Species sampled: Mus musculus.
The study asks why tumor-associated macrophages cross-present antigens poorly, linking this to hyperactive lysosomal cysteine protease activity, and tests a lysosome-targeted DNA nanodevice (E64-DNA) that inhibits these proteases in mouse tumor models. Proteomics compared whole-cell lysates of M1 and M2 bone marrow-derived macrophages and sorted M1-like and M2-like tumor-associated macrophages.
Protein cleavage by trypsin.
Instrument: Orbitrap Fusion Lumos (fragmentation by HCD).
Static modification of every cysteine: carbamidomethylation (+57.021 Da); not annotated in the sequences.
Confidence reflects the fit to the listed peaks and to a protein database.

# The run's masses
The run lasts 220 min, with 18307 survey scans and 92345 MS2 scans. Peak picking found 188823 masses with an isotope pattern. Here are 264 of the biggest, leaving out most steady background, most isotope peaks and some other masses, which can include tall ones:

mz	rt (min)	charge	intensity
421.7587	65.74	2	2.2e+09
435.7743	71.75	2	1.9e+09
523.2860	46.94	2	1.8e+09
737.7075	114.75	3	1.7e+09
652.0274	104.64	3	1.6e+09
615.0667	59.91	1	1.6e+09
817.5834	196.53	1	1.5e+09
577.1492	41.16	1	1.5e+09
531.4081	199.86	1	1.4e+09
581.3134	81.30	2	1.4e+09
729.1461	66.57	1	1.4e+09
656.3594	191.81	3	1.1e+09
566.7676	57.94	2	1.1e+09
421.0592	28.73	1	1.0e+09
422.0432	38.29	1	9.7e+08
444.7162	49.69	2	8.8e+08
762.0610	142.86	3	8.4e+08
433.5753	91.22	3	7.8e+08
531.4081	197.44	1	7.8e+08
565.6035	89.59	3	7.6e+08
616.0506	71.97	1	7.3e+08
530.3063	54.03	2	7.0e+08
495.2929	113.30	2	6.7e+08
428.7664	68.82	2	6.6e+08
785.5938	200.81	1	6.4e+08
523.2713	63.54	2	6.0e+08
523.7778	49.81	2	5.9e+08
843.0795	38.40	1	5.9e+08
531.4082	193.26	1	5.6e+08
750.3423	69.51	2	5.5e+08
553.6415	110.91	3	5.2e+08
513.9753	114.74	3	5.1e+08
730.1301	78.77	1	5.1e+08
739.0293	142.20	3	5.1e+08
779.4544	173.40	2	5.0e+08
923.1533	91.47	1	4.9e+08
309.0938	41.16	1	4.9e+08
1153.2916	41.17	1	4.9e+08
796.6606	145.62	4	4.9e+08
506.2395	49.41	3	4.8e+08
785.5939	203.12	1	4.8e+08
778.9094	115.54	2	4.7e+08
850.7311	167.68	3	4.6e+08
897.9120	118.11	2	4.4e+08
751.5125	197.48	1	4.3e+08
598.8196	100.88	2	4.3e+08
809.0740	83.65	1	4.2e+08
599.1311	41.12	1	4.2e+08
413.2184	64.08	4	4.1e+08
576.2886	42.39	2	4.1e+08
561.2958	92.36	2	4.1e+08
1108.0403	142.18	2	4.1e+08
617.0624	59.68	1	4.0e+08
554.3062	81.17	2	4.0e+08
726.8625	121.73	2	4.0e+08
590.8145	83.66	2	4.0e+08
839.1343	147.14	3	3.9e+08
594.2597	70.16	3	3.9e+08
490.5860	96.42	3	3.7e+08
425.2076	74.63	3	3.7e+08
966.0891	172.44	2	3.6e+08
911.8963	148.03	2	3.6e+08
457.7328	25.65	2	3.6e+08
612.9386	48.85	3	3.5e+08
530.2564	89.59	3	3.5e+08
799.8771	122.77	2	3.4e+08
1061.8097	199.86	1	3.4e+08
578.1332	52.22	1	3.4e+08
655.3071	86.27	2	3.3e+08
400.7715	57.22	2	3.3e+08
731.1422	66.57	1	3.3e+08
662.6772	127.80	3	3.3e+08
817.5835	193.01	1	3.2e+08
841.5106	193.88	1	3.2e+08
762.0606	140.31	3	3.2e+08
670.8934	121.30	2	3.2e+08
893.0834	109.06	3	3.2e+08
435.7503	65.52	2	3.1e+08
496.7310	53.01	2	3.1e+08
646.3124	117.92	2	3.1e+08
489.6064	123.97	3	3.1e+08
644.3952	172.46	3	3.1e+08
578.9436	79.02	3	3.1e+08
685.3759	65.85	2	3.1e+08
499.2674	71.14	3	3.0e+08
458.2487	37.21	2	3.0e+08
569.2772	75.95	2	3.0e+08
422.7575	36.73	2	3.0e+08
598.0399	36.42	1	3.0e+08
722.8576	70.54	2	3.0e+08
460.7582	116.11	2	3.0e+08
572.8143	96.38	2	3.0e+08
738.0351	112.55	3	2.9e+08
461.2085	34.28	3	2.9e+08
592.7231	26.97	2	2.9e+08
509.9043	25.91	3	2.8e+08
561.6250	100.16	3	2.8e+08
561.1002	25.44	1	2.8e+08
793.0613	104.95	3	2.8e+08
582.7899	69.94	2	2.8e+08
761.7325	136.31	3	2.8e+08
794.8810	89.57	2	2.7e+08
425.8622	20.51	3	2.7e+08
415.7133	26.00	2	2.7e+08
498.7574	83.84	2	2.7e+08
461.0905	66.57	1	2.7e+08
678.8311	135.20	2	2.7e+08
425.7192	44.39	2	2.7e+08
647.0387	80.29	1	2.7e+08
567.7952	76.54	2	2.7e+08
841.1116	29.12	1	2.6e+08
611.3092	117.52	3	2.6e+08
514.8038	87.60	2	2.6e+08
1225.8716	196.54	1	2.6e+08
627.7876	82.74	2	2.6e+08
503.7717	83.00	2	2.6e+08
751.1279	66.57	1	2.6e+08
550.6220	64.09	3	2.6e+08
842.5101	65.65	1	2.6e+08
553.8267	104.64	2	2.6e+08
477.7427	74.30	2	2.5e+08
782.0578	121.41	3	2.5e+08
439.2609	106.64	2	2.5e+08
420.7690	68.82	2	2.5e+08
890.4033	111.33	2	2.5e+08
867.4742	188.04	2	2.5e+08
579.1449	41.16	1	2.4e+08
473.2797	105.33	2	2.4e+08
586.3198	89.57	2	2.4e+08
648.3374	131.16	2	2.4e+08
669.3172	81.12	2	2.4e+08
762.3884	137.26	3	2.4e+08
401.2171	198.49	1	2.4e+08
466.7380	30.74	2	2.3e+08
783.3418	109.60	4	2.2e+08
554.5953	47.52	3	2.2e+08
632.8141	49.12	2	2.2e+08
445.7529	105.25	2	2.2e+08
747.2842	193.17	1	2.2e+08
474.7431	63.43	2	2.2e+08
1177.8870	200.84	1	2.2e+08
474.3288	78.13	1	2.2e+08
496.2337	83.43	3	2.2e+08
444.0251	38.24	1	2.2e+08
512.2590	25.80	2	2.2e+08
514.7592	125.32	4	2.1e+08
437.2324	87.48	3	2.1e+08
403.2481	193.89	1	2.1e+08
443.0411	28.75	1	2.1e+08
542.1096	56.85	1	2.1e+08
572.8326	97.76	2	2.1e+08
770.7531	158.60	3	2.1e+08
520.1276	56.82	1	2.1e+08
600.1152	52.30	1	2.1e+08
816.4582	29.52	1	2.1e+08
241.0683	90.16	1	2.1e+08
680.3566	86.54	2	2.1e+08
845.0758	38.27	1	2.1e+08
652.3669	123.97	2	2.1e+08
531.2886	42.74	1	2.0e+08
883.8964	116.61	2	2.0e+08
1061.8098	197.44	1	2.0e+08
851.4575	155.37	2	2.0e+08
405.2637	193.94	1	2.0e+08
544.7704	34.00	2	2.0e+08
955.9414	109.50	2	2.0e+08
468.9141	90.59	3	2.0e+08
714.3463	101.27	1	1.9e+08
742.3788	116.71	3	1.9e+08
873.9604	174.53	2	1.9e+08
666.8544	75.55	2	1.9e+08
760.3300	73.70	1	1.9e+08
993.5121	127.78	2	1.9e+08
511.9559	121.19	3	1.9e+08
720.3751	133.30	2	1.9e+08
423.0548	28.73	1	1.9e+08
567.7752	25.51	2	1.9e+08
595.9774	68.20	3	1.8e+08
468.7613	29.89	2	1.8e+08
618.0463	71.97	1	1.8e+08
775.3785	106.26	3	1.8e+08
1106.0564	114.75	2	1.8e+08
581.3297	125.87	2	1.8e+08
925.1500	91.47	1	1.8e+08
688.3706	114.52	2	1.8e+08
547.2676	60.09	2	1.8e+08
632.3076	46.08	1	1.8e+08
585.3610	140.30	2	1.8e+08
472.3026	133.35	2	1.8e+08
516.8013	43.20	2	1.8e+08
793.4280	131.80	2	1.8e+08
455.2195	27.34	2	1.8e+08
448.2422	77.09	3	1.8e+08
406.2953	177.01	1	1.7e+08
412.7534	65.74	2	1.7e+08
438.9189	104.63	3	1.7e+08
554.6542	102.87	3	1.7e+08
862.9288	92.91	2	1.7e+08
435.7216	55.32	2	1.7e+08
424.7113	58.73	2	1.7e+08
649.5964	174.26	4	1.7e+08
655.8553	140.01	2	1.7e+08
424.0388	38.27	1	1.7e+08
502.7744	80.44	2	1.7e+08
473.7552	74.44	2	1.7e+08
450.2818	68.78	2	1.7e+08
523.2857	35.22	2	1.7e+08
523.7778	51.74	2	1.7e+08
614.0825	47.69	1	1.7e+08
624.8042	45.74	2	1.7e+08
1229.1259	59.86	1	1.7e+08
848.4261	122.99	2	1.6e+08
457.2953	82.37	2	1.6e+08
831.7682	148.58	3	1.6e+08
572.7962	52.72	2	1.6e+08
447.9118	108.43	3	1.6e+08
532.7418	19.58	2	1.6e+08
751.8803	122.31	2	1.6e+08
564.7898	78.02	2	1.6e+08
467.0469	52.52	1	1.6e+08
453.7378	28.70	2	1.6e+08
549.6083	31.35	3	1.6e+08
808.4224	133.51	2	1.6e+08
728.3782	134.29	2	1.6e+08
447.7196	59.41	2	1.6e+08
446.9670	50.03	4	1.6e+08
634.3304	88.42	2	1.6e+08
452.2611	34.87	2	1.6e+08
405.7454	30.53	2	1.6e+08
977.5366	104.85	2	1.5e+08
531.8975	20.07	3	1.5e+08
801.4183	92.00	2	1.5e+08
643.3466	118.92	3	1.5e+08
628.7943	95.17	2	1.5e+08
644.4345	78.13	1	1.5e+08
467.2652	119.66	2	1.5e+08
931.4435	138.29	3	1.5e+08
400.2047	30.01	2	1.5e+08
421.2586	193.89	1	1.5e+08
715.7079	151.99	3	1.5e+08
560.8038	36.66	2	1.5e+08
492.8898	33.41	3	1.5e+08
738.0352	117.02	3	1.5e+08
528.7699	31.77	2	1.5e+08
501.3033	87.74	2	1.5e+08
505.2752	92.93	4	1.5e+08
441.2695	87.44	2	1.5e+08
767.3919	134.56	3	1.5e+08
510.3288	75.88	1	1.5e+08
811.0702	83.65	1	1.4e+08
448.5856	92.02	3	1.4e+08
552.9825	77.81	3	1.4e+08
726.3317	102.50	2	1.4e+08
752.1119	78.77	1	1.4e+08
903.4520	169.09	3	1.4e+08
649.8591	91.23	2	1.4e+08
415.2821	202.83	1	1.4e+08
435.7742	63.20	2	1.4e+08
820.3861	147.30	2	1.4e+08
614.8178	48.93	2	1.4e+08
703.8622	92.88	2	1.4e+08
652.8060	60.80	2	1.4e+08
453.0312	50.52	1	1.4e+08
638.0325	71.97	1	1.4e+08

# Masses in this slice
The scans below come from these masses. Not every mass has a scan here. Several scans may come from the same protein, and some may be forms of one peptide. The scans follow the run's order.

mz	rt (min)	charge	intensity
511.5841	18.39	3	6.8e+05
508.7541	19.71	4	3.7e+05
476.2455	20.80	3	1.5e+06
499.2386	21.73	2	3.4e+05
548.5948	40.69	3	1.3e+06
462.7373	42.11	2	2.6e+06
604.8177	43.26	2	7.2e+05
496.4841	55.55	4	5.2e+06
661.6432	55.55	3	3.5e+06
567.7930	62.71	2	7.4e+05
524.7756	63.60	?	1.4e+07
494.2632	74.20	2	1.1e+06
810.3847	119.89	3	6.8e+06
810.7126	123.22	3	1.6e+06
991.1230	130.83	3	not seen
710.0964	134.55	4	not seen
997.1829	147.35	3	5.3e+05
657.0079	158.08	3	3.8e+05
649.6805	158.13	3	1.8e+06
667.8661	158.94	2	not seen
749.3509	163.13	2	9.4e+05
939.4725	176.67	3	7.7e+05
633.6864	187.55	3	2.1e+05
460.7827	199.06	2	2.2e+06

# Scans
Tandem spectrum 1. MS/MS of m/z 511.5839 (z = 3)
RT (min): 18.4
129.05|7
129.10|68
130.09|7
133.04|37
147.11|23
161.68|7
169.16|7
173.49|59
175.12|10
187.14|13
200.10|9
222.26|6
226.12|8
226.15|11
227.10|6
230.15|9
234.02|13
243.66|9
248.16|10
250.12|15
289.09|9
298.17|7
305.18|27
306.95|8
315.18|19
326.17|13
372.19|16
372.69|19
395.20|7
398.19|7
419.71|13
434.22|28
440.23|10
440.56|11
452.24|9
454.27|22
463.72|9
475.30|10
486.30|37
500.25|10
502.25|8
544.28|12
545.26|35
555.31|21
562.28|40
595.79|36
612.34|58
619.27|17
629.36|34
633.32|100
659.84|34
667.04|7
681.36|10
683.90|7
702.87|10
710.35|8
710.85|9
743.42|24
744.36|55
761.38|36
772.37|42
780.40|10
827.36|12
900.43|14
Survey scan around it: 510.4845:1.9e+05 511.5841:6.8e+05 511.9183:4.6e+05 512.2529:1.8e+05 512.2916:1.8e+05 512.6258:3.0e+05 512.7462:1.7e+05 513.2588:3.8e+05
Ranking:
1. KPEVTGCQAQEGTK 0.99
Fragment matches: {"129.10": "y1-H2O", "130.09": "y1-NH3", "133.04": "imm. C(cam)", "147.11": "y1", "200.10": "int QA", "226.15": "b2", "227.10": "int PE", "230.15": "y2-H2O", "248.16": "y2", "289.09": "int CQ", "305.18": "y3", "326.17": "int PEV", "372.19": "y7-H2O++", "434.22": "y4", "454.27": "b4", "544.28": "y5-H2O", "545.26": "y5-NH3", "555.31": "b5", "562.28": "y5", "612.34": "b6", "633.32": "y6", "744.36": "y7-NH3", "761.38": "y7", "772.37": "b7", "900.43": "b8"}

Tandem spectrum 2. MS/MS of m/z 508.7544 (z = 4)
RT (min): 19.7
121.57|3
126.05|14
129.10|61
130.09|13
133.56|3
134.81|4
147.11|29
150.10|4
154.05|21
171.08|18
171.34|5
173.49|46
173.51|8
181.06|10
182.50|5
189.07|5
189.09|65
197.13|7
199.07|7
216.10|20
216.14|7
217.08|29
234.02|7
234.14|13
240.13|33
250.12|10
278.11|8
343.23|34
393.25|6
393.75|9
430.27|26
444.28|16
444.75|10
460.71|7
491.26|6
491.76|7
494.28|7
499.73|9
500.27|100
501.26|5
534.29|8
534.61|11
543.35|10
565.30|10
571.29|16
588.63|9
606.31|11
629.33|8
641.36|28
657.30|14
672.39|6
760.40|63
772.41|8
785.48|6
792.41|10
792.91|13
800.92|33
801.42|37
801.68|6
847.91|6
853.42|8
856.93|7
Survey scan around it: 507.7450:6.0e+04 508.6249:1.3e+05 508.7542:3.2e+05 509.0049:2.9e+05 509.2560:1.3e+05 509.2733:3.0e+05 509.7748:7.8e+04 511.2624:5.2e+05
Ranking:
1. SESQGNATKNDDLNKPVSK 0.99
Fragment matches: {"129.10": "y1-H2O", "130.09": "y1-NH3", "147.11": "y1", "189.09": "a2", "199.07": "b2-H2O", "216.14": "y2-H2O", "217.08": "b2", "234.14": "y2", "393.25": "y7++", "430.27": "y4", "534.29": "y15+++", "565.30": "y10++", "672.39": "y6", "772.41": "y14++", "785.48": "y7", "792.41": "y15-NH3++", "792.91": "y15-NH3++ isotope", "800.92": "y15++", "801.42": "y15++ isotope"}

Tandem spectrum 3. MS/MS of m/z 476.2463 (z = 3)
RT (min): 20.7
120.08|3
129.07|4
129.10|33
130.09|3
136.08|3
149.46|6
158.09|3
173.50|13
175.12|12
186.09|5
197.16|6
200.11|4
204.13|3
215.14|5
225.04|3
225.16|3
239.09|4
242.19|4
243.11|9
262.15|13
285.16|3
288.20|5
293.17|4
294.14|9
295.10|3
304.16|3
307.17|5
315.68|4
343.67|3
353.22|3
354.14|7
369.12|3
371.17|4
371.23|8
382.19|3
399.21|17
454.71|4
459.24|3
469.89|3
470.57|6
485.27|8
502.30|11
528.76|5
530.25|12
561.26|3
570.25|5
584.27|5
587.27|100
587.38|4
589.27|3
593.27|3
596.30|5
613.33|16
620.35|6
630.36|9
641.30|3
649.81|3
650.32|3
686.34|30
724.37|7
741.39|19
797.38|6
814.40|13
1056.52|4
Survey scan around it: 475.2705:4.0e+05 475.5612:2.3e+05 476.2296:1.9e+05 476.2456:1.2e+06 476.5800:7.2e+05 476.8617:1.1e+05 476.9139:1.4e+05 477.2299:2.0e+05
Ranking:
1. KLEGGQQVGMHSR 0.99
Fragment matches: {"158.09": "y1-NH3", "175.12": "y1", "186.09": "int GQ", "200.11": "y3++", "225.16": "b2-NH3", "242.19": "b2", "243.11": "int GGQ", "262.15": "y2", "285.16": "int QVG", "294.14": "y5++", "307.17": "b6++", "343.67": "y6++", "353.22": "b3-H2O", "371.17": "int GGQQ", "371.23": "b3", "382.19": "y3-NH3", "399.21": "y3", "470.57": "parent-NH3+++", "485.27": "b5", "528.76": "y10++", "530.25": "y4", "570.25": "y5-NH3", "584.27": "y11-H2O++", "587.27": "y5", "593.27": "y11++", "596.30": "b6-NH3", "613.33": "b6", "641.30": "y12-NH3++", "649.81": "y12++", "686.34": "y6", "724.37": "b7-NH3", "741.39": "b7", "797.38": "y7-NH3", "814.40": "y7"}

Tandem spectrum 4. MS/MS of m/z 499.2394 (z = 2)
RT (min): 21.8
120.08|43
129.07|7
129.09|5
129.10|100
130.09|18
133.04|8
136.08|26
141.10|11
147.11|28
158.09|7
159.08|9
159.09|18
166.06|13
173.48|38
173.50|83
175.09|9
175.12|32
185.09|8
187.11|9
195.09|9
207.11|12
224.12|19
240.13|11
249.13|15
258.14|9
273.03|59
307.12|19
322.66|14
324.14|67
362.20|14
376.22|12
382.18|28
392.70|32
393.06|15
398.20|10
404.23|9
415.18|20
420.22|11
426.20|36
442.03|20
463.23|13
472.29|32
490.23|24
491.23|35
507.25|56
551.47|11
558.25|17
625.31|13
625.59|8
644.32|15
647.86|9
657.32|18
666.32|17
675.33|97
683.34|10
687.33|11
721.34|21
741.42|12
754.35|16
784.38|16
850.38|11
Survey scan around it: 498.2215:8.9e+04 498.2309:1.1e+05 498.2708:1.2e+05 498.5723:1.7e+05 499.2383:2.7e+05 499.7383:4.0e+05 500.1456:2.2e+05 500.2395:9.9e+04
Ranking:
1. (-17.03)-QELHSGTSR 0.90
Fragment matches: {"158.09": "y1-NH3", "175.12": "y1", "322.66": "y6++", "420.22": "y4", "463.23": "a4", "490.23": "parent-H2O++", "491.23": "b4", "507.25": "y5", "644.32": "y6"}

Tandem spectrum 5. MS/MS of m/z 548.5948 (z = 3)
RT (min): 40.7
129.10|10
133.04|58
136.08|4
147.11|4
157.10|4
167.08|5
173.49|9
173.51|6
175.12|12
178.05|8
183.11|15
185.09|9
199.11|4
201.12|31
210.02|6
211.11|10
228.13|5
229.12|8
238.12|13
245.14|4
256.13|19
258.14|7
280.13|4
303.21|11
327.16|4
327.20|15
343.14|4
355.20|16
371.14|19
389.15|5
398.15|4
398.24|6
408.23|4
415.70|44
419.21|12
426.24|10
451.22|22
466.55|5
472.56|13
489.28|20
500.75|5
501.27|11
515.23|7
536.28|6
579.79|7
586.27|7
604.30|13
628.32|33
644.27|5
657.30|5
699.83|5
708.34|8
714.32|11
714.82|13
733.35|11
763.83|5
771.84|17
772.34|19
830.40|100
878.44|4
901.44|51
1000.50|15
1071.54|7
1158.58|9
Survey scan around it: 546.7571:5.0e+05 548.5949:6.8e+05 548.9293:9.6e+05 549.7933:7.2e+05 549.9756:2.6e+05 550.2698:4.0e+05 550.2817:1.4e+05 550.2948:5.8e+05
Ranking:
1. EVCPSAVAPEDGEKR 0.99
Fragment matches: {"133.04": "imm. C(cam)", "157.10": "int PS-CO", "167.08": "int PS-H2O", "175.12": "y1", "185.09": "int PS", "201.12": "a2", "211.11": "b2-H2O", "229.12": "b2", "238.12": "int PSA-H2O", "245.14": "y4++", "256.13": "int PSA", "258.14": "int EK", "303.21": "y2", "355.20": "int PSAV", "371.14": "b3-H2O", "389.15": "b3", "415.70": "y7++", "419.21": "y12+++", "426.24": "int PSAVA", "451.22": "y8++", "472.56": "y13+++", "489.28": "y4", "500.75": "y9++", "536.28": "y10++", "579.79": "y11++", "604.30": "y5", "628.32": "y12++", "644.27": "b6", "708.34": "y13++", "733.35": "y6", "830.40": "y7", "901.44": "y8", "1000.50": "y9", "1071.54": "y10", "1158.58": "y11"}

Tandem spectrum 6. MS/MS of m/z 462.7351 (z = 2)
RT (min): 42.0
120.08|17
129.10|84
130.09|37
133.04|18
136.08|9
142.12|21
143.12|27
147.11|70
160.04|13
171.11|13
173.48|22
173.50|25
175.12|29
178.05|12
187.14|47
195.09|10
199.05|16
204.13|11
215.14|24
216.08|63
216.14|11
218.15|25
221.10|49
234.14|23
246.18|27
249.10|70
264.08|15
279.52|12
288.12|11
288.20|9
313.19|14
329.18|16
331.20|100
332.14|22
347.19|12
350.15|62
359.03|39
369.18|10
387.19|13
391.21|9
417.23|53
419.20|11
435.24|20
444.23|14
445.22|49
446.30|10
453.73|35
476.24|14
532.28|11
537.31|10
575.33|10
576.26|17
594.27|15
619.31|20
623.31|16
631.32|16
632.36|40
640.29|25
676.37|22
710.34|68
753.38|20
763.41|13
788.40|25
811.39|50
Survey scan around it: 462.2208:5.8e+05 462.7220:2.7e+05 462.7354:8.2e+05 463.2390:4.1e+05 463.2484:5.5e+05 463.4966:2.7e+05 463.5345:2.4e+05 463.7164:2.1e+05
Ranking:
1. Q(-17.03)HTIMPSK 0.75
Fragment matches: {"129.10": "y1-H2O", "130.09": "y1-NH3", "147.11": "y1", "216.14": "y2-H2O", "221.10": "a2", "234.14": "y2", "249.10": "b2", "313.19": "y3-H2O", "331.20": "y3", "332.14": "b3-H2O", "350.15": "b3", "444.23": "y4-H2O", "445.22": "b4-H2O", "453.73": "parent-H2O++", "575.33": "y5", "576.26": "b5-H2O", "594.27": "b5", "676.37": "y6"}

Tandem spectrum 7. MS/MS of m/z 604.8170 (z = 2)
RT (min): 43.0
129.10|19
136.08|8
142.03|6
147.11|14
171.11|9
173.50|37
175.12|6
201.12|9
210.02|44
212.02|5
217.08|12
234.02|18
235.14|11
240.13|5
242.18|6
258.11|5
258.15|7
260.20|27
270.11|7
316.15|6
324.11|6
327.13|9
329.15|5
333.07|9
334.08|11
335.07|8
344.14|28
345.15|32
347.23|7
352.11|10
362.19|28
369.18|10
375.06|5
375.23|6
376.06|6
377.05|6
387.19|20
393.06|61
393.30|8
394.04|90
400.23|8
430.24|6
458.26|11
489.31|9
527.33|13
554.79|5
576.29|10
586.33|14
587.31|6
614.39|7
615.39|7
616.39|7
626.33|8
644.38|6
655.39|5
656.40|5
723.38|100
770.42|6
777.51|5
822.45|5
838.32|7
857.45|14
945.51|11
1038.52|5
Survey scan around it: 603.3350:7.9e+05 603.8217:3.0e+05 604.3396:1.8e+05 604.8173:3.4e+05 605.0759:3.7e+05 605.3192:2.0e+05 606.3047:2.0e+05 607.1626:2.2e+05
Ranking:
1. VASEVPPEPQR 0.99
Fragment matches: {"171.11": "b2", "175.12": "y1", "240.13": "b3-H2O", "258.15": "b3", "316.15": "int SEV", "362.19": "y6++", "369.18": "b4-H2O", "387.19": "b4", "400.23": "y3", "626.33": "y5", "723.38": "y6", "822.45": "y7", "1038.52": "y9"}

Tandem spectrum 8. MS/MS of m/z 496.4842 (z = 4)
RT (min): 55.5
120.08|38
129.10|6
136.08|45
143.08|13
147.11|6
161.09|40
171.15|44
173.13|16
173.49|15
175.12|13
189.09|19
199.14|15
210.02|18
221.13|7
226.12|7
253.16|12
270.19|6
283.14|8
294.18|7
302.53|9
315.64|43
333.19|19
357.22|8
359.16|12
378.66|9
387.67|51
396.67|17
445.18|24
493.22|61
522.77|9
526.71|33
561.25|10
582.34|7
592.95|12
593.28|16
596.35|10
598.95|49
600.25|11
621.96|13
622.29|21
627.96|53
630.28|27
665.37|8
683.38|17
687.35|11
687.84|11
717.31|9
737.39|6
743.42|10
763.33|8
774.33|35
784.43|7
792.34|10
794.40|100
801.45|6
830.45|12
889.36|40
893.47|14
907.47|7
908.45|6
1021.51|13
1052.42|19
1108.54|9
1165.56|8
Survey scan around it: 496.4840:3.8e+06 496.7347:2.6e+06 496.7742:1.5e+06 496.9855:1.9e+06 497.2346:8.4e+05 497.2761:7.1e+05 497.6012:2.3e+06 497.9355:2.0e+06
Ranking:
1. TSLRPQTFYDGSHCSAR 0.99
Fragment matches: {"120.08": "imm. F", "136.08": "imm. Y", "161.09": "a2", "175.12": "y1", "189.09": "b2", "221.13": "b4-NH3++", "226.12": "int PQ", "270.19": "int LR", "315.64": "y5++", "333.19": "y3", "357.22": "int SLR", "359.16": "y6++", "378.66": "y7-H2O++", "387.67": "y7++", "445.18": "y8++", "493.22": "y4", "526.71": "y9++", "561.25": "y14+++", "598.95": "y15+++", "600.25": "y10++", "627.96": "y16+++", "630.28": "y5", "665.37": "b6-H2O", "683.38": "b6", "717.31": "y6", "763.33": "y13++", "774.33": "y7", "784.43": "b7", "889.36": "y8", "1052.42": "y9"}

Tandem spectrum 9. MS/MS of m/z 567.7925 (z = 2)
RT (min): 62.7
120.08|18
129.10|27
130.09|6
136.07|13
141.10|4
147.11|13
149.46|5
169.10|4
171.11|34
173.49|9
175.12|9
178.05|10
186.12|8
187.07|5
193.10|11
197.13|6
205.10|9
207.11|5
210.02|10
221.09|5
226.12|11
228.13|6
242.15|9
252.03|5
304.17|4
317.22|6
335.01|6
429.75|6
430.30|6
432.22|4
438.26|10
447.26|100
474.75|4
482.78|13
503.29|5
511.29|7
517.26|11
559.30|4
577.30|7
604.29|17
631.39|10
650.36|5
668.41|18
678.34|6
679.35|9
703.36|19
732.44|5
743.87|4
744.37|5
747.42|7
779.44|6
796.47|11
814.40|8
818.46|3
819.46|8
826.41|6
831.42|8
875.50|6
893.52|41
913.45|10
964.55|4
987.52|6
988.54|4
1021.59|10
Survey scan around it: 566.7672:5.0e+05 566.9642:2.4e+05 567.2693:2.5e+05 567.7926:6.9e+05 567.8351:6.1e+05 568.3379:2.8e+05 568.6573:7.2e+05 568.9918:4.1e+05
Ranking:
1. FGVQVSPSGEK 0.99
Fragment matches: {"120.08": "imm. F", "129.10": "y1-H2O", "130.09": "y1-NH3", "147.11": "y1", "205.10": "b2", "304.17": "b3", "432.22": "b4", "517.26": "y5", "604.29": "y6", "703.36": "y7", "814.40": "y8-NH3", "831.42": "y8"}

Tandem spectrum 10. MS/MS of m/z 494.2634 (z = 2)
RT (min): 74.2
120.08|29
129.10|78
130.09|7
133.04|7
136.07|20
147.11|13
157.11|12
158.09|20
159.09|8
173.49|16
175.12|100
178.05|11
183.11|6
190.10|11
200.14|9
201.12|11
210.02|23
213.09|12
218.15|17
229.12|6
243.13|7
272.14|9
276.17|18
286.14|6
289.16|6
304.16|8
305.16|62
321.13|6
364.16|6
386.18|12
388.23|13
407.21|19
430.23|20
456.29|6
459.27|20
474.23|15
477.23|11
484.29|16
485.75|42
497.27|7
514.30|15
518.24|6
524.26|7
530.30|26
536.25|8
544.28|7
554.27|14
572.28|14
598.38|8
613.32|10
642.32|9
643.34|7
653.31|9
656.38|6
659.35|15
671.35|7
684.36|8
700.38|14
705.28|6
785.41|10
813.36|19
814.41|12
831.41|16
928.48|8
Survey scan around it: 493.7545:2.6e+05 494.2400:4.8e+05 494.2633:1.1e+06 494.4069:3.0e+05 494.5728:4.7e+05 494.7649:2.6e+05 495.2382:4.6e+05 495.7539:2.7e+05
Ranking:
1. RMWPLER 0.99
Fragment matches: {"157.11": "y1-H2O", "158.09": "y1-NH3", "159.09": "imm. W", "175.12": "y1", "286.14": "b4++", "304.16": "y2", "407.21": "b6++", "474.23": "b3", "485.75": "parent-NH3++", "497.27": "y4-NH3", "514.30": "y4", "684.36": "b5", "700.38": "y5", "831.41": "y6"}

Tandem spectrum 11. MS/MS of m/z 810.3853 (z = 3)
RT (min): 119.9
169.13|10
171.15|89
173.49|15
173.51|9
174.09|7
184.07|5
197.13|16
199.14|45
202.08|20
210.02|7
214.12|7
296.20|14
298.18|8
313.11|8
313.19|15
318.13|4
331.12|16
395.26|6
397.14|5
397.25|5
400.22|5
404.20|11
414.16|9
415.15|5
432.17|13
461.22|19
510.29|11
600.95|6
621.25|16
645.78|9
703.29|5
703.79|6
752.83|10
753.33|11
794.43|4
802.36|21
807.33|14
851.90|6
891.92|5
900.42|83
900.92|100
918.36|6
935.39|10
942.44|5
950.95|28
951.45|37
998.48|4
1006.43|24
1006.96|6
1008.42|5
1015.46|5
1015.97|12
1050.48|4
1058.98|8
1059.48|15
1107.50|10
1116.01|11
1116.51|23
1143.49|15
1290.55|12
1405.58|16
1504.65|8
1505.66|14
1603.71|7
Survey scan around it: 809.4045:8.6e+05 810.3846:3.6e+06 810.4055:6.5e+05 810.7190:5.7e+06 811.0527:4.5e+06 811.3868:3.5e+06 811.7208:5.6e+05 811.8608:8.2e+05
Ranking:
1. VVNSETPVVVDFHAQWCGPCK 0.99
Fragment matches: {"169.13": "int PV-CO", "171.15": "a2", "174.09": "int NS-CO", "184.07": "int NS-H2O", "197.13": "int PV", "199.14": "b2", "202.08": "int NS", "214.12": "int VN", "296.20": "int PVV", "298.18": "int TPV", "313.11": "int NSE-H2O", "313.19": "b3", "318.13": "int SET", "331.12": "int NSE", "395.26": "int PVVV", "397.25": "int TPVV", "400.22": "b4", "404.20": "y3", "432.17": "int NSET", "461.22": "y4", "510.29": "int PVVVD", "621.25": "y5", "645.78": "y10++", "703.29": "y11++", "703.79": "y11++ isotope", "752.83": "y12++", "753.33": "y12++ isotope", "802.36": "y13++", "807.33": "y6", "851.90": "y14++", "891.92": "y15-NH3++", "900.42": "y15++", "900.92": "y15++ isotope", "918.36": "y7-NH3", "935.39": "y7", "942.44": "y16-NH3++", "950.95": "y16++", "951.45": "y16++ isotope", "1006.43": "y8", "1006.96": "y17-NH3++", "1015.46": "y17++", "1050.48": "y18-NH3++", "1058.98": "y18++", "1059.48": "y18++ isotope", "1107.50": "y19-NH3++", "1116.01": "y19++", "1116.51": "y19++ isotope", "1143.49": "y9", "1290.55": "y10", "1405.58": "y11", "1504.65": "y12", "1505.66": "y12 isotope", "1603.71": "y13"}

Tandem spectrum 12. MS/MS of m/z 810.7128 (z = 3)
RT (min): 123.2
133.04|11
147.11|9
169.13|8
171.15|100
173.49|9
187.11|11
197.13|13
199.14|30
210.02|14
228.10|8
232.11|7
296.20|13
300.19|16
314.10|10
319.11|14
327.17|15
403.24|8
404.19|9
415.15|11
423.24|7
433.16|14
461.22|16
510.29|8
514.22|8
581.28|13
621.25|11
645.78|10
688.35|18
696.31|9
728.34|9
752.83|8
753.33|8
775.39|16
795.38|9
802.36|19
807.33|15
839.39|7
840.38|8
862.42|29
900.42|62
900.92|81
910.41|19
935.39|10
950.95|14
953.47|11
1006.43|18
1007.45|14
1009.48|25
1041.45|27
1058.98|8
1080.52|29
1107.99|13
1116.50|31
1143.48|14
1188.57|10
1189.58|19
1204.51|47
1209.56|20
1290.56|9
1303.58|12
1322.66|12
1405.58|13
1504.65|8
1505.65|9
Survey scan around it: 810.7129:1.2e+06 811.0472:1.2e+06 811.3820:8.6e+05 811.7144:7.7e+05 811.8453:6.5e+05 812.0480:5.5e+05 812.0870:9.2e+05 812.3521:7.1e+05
Compared with scan 11, the neutral mass is about 0.98 Da heavier. Recurring here: scan 11's y10++, y11, y12, y12++, y13++, y15++, y16++ and y18++. Moved by the same mass, divided by the ion's charge: that scan's y19++ to 1116.50.
Ranking:
1. VVN(+0.98)SETPVVVDFHAQWCGPCK 0.98
Fragment matches: {"133.04": "imm. C(cam)", "147.11": "y1", "171.15": "a2", "199.14": "b2", "296.20": "int PVV", "404.19": "y3", "433.16": "int N(+0.98)SET", "461.22": "y4", "510.29": "int PVVVD", "621.25": "y5", "645.78": "y10++", "728.34": "b7", "752.83": "y12++", "753.33": "y12++ isotope", "802.36": "y13++", "807.33": "y6", "900.42": "y15++", "900.92": "y15++ isotope", "935.39": "y7", "950.95": "y16++", "1006.43": "y8", "1058.98": "y18++", "1107.99": "y19-NH3++", "1116.50": "y19++", "1143.48": "y9", "1290.56": "y10", "1405.58": "y11", "1504.65": "y12", "1505.65": "y12 isotope"}

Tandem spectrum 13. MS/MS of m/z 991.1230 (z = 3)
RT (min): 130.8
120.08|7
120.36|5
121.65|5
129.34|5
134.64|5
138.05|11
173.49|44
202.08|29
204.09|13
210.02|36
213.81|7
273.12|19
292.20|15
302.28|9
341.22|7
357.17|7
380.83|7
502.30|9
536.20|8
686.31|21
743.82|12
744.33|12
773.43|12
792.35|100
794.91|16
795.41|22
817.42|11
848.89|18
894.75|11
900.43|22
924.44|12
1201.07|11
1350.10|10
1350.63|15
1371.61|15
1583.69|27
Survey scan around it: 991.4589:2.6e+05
Ranking:
1. NSAPSALNEYEVLPN(+0.98)GCEAHWEVVER 0.90
Fragment matches: {"202.08": "b2", "273.12": "b3", "357.17": "int LNE", "502.30": "y4", "536.20": "int NEYE", "686.31": "y11++", "743.82": "y12++", "744.33": "y12++ isotope", "792.35": "y13++", "817.42": "y6", "848.89": "y14++", "1371.61": "y11", "1583.69": "y13"}

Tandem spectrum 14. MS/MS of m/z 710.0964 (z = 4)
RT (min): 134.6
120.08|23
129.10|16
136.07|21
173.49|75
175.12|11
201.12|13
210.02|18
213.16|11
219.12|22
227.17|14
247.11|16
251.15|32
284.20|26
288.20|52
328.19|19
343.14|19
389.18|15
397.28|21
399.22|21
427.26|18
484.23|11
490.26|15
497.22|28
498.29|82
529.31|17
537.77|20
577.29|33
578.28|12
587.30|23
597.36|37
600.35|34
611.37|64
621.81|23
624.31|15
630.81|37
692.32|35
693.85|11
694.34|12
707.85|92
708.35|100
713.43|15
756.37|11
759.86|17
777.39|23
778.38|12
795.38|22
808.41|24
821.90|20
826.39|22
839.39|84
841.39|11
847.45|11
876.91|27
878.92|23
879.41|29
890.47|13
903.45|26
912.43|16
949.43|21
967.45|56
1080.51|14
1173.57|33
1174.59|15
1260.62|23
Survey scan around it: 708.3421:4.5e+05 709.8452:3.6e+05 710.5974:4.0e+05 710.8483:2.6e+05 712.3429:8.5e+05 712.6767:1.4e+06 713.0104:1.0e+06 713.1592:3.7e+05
Ranking:
1. HLLSEVEHEVSPGPMNIQFDSSDLR via the M+1 peak 0.99
Fragment matches: {"120.08": "imm. F", "175.12": "y1", "201.12": "int LS", "227.17": "int LL", "251.15": "b2", "288.20": "y2", "343.14": "int PMN", "484.23": "y8++", "490.26": "y4", "497.22": "int PGPMN", "537.77": "b9++", "577.29": "y5", "578.28": "b10-H2O++", "587.30": "b10++", "621.81": "b11-H2O++", "630.81": "b11++", "692.32": "y6", "707.85": "b13++", "708.35": "b13++ isotope", "756.37": "b14++", "808.41": "b7", "821.90": "b15++", "839.39": "y7", "878.92": "b16++", "879.41": "b16++ isotope", "949.43": "y8-H2O", "967.45": "y8", "1080.51": "y9", "1260.62": "b11"}

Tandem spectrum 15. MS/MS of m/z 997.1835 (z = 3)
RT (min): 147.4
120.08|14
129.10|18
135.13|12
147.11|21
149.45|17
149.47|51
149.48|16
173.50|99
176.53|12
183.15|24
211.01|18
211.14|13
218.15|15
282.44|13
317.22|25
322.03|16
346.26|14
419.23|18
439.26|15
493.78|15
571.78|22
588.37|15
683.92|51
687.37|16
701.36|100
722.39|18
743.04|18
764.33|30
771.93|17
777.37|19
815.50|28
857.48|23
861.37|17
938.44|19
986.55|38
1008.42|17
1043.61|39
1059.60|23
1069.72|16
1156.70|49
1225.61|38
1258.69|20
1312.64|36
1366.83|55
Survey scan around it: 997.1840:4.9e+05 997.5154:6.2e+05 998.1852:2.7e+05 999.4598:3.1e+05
Ranking:
1. RQVSTEPSSTSSSSSDPILDLNISLAVAK 0.90
Fragment matches: {"129.10": "y1-H2O", "147.11": "y1", "218.15": "y2", "317.22": "y3", "439.26": "int DPIL", "571.78": "b11-H2O++", "588.37": "y6", "683.92": "y13++", "701.36": "b6", "815.50": "y8", "1043.61": "y10", "1156.70": "y11", "1366.83": "y13"}

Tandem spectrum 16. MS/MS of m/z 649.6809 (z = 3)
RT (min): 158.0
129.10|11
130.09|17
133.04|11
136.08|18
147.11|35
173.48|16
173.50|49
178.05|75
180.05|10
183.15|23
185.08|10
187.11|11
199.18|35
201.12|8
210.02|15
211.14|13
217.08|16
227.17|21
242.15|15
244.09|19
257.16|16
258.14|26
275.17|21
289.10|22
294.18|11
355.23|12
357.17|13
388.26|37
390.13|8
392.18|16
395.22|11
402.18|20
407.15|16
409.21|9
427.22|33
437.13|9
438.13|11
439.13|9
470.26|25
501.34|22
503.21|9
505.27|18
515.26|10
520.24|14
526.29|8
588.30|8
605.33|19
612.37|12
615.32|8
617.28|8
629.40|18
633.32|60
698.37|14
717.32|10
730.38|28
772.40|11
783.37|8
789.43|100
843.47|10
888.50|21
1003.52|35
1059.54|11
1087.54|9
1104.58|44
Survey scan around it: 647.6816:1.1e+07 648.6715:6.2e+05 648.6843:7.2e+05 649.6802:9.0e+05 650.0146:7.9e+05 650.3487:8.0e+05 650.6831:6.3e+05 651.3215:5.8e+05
Ranking:
1. LLQDYPITDVCQILQK 0.99
Fragment matches: {"129.10": "y1-H2O", "130.09": "y1-NH3", "133.04": "imm. C(cam)", "136.08": "imm. Y", "147.11": "y1", "183.15": "int PI-CO", "199.18": "a2", "211.14": "int PI", "217.08": "int TD", "227.17": "b2", "242.15": "int LQ", "244.09": "int QD", "257.16": "y2-H2O", "258.14": "y2-NH3", "275.17": "y2", "289.10": "int CQ", "355.23": "b3", "357.17": "int LQD", "388.26": "y3", "395.22": "y6++", "402.18": "int CQI", "407.15": "int QDY", "427.22": "int PITD", "470.26": "b4", "501.34": "y4", "520.24": "int LQDY", "605.33": "a5", "612.37": "y5-NH3", "629.40": "y5", "633.32": "b5", "730.38": "b6", "772.40": "y6-NH3", "789.43": "y6", "888.50": "y7", "1003.52": "y8", "1059.54": "b9", "1087.54": "y9-NH3", "1104.58": "y9"}

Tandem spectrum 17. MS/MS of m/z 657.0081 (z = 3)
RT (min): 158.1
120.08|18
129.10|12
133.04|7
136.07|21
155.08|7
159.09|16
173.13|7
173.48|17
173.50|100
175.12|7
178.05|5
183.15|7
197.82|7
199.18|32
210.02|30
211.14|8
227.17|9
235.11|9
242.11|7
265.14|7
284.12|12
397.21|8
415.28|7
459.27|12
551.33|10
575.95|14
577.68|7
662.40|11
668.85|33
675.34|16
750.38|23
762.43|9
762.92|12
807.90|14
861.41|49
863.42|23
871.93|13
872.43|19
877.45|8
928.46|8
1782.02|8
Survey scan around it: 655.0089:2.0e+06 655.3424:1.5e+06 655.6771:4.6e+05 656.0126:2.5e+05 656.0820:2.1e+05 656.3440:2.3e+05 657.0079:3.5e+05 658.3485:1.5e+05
Ranking:
1. LLQDYPITDVCQILQK, carrying a sodium ion in place of a proton (+21.982 Da) at an undetermined site 0.40
2. ILDLEDLERTFSAYQR 0.15
More than one peptide fits the precursor and some of the fragments.
Fragment matches (best match): {"129.10": "y1-H2O", "133.04": "imm. C(cam)", "136.07": "imm. Y", "199.18": "a2", "227.17": "b2", "668.85": "y11++", "750.38": "y12++", "807.90": "y13++", "863.42": "y14-NH3++", "871.93": "y14++", "872.43": "y14++ isotope", "928.46": "y15++"}

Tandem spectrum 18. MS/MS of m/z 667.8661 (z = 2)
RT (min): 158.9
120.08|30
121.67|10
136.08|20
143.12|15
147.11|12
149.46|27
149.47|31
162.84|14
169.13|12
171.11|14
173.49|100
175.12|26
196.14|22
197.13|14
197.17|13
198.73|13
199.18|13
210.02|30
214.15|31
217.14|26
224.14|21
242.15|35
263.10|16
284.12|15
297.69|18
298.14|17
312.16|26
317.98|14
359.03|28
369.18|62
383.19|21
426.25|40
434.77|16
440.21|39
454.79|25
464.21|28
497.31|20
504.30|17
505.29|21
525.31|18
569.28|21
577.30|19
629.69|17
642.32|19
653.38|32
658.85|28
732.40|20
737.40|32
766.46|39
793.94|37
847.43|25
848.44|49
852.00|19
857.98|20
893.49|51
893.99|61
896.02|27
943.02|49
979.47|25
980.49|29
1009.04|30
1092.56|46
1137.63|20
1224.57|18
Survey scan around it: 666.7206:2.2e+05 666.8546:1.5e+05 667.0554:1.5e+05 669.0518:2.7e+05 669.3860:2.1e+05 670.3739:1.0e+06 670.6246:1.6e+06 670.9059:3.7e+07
Ranking:
1. (-17.03)-QVTAWIQVPGPR 0.90
Fragment matches: {"175.12": "y1", "312.16": "b3", "383.19": "b4", "426.25": "y4", "525.31": "y5", "569.28": "b5", "653.38": "y6", "658.85": "parent-H2O++", "766.46": "y7"}

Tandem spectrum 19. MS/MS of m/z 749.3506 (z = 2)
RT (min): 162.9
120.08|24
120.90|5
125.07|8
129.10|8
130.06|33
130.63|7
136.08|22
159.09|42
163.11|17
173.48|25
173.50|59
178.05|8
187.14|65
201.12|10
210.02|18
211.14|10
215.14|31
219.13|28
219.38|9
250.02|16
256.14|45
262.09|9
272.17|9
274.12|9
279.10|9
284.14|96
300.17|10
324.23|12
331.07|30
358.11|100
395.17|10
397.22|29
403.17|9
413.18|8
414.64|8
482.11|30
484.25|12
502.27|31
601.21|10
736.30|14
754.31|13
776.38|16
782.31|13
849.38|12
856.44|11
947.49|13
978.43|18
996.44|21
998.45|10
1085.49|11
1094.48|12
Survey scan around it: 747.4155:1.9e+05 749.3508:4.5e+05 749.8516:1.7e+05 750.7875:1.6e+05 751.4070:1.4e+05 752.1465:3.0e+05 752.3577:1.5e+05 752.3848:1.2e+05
Ranking:
1. TLYDTCIEPWLS 0.90
Fragment matches: {"136.08": "imm. Y", "159.09": "imm. W", "187.14": "a2", "201.12": "y2-H2O", "215.14": "b2", "219.13": "y2", "395.17": "int EPW-H2O", "397.22": "int PWL", "403.17": "int CIE", "413.18": "int EPW", "484.25": "y4-H2O", "502.27": "y4", "736.30": "b6-H2O", "754.31": "b6", "849.38": "b7-H2O", "978.43": "b8-H2O", "996.44": "b8"}

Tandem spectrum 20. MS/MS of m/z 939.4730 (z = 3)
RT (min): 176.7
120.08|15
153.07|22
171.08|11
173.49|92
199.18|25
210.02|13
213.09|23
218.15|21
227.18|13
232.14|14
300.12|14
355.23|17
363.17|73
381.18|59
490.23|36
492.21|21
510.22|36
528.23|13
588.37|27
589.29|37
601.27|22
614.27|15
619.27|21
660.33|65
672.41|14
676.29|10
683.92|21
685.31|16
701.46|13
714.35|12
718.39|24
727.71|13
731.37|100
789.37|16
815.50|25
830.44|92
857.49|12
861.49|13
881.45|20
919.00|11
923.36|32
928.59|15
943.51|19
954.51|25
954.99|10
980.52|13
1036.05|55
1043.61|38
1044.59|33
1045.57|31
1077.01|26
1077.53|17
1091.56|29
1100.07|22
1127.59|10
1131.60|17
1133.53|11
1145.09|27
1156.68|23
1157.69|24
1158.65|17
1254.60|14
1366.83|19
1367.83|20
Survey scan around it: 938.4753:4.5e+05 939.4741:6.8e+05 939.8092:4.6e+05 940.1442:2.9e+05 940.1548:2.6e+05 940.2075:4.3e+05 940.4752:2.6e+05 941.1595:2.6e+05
Compared with scan 15, the neutral mass is about 173.13 Da lighter. Recurring here: scan 15's y2, y6, y8, y10, y11, y13 and y13++. Shifted by that mass: that scan's b6 to 528.23 (b5 here).
Ranking:
1. (-17.03)-QVSTEPSSTSSSSSDPILDLNISLAVAK 0.90
Fragment matches: {"218.15": "y2", "300.12": "int SDP", "355.23": "int LAVA", "381.18": "b4-H2O", "510.22": "b5-H2O", "528.23": "b5", "588.37": "y6", "683.92": "y13++", "701.46": "y7", "815.50": "y8", "928.59": "y9", "1043.61": "y10", "1145.09": "y23++", "1156.68": "y11", "1157.69": "y11 isotope", "1366.83": "y13", "1367.83": "y13 isotope"}

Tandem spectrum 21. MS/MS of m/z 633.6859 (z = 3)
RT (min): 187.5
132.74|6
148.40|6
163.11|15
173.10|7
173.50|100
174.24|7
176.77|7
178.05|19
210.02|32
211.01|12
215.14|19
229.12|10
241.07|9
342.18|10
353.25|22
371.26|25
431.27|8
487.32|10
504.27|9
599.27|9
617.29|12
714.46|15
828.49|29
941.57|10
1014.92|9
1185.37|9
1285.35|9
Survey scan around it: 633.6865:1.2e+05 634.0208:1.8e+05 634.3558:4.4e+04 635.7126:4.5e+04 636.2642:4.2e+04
Ranking:
1. EISSEAIDLINNLLQVK 0.90
Fragment matches: {"215.14": "a2", "342.18": "int INN", "487.32": "y4", "599.27": "b6-H2O", "617.29": "b6", "714.46": "y6", "828.49": "y7", "941.57": "y8"}

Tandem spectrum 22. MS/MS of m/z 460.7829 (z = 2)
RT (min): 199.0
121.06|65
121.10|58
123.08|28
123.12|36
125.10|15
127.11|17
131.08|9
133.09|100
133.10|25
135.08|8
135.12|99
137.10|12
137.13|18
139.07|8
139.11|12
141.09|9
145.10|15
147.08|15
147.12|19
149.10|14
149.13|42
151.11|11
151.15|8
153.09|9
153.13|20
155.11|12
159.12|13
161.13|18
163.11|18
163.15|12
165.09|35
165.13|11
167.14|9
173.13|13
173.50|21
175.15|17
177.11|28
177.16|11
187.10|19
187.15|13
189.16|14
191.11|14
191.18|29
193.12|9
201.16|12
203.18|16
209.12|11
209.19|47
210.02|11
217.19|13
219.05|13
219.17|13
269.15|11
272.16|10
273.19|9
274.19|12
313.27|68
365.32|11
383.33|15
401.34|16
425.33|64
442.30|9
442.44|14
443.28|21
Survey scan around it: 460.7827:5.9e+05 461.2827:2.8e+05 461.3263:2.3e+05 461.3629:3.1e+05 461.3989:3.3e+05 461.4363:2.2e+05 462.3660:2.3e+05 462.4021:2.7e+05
Ranking: not identified

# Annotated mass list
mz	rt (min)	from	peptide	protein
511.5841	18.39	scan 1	KPEVTGCQAQEGTK	Pop1
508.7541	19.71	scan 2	SESQGNATKNDDLNKPVSK	Pds5a
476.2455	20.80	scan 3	KLEGGQQVGMHSR	Nek9
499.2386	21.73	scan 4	(-17.03)-QELHSGTSR	Pop1
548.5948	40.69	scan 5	EVCPSAVAPEDGEKR	Atg5
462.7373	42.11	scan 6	Q(-17.03)HTIMPSK (uncertain)	Mtap, if the peptide is right
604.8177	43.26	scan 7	VASEVPPEPQR	Nek9
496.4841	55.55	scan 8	TSLRPQTFYDGSHCSAR	Mtap
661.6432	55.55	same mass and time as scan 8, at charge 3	TSLRPQTFYDGSHCSAR	Mtap
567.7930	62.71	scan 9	FGVQVSPSGEK	Ndufs6
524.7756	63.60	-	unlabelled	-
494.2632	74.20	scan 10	RMWPLER	Ndufb6
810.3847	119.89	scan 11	VVNSETPVVVDFHAQWCGPCK	Txn2
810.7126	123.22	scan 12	VVN(+0.98)SETPVVVDFHAQWCGPCK	Txn2
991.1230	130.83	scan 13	NSAPSALNEYEVLPN(+0.98)GCEAHWEVVER	Tbc1d13
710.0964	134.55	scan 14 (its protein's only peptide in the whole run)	HLLSEVEHEVSPGPMNIQFDSSDLR via the M+1 peak	Slc38a9 (rests on one peptide)
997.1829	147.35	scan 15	RQVSTEPSSTSSSSSDPILDLNISLAVAK	Nherf1
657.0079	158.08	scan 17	LLQDYPITDVCQILQK with a sodium ion in place of a proton (+21.982 Da) (unlocalised) (only a guess)	Tbc1d13, if the peptide is right
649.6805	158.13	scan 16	LLQDYPITDVCQILQK	Tbc1d13
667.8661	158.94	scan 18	(-17.03)-QVTAWIQVPGPR	Slc29a3
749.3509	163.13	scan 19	TLYDTCIEPWLS	Ppt2
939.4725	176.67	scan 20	(-17.03)-QVSTEPSSTSSSSSDPILDLNISLAVAK	Nherf1
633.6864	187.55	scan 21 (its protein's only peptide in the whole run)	EISSEAIDLINNLLQVK	Prkd3 (rests on one peptide)
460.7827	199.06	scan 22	unlabelled	-

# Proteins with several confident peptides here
- Scans 1 and 4: 2 peptides of Processing of 1, ribonuclease P/MRP family, (S. cerevisiae) (Pop1, Q8K205). These scans cover residues 47-55 and 796-809 of its 1045 residues.
- Scans 3 and 7: 2 peptides of Serine/threonine-protein kinase Nek9 (Nek9, Q8K1R7). These scans cover residues 860-870 and 938-950 of its 984 residues.
- Scans 13 and 16: 2 peptides of TBC1 domain family member 13 (Tbc1d13, Q8R3D1). These scans cover residues 188-213 and 377-392 of its 400 residues. Scan 17 may belong here too.
- Scans 15 and 20: 2 peptides of Na(+)/H(+) exchange regulatory cofactor NHE-RF1 (Nherf1, P70441). These scans cover residues 300-328 of its 355 residues.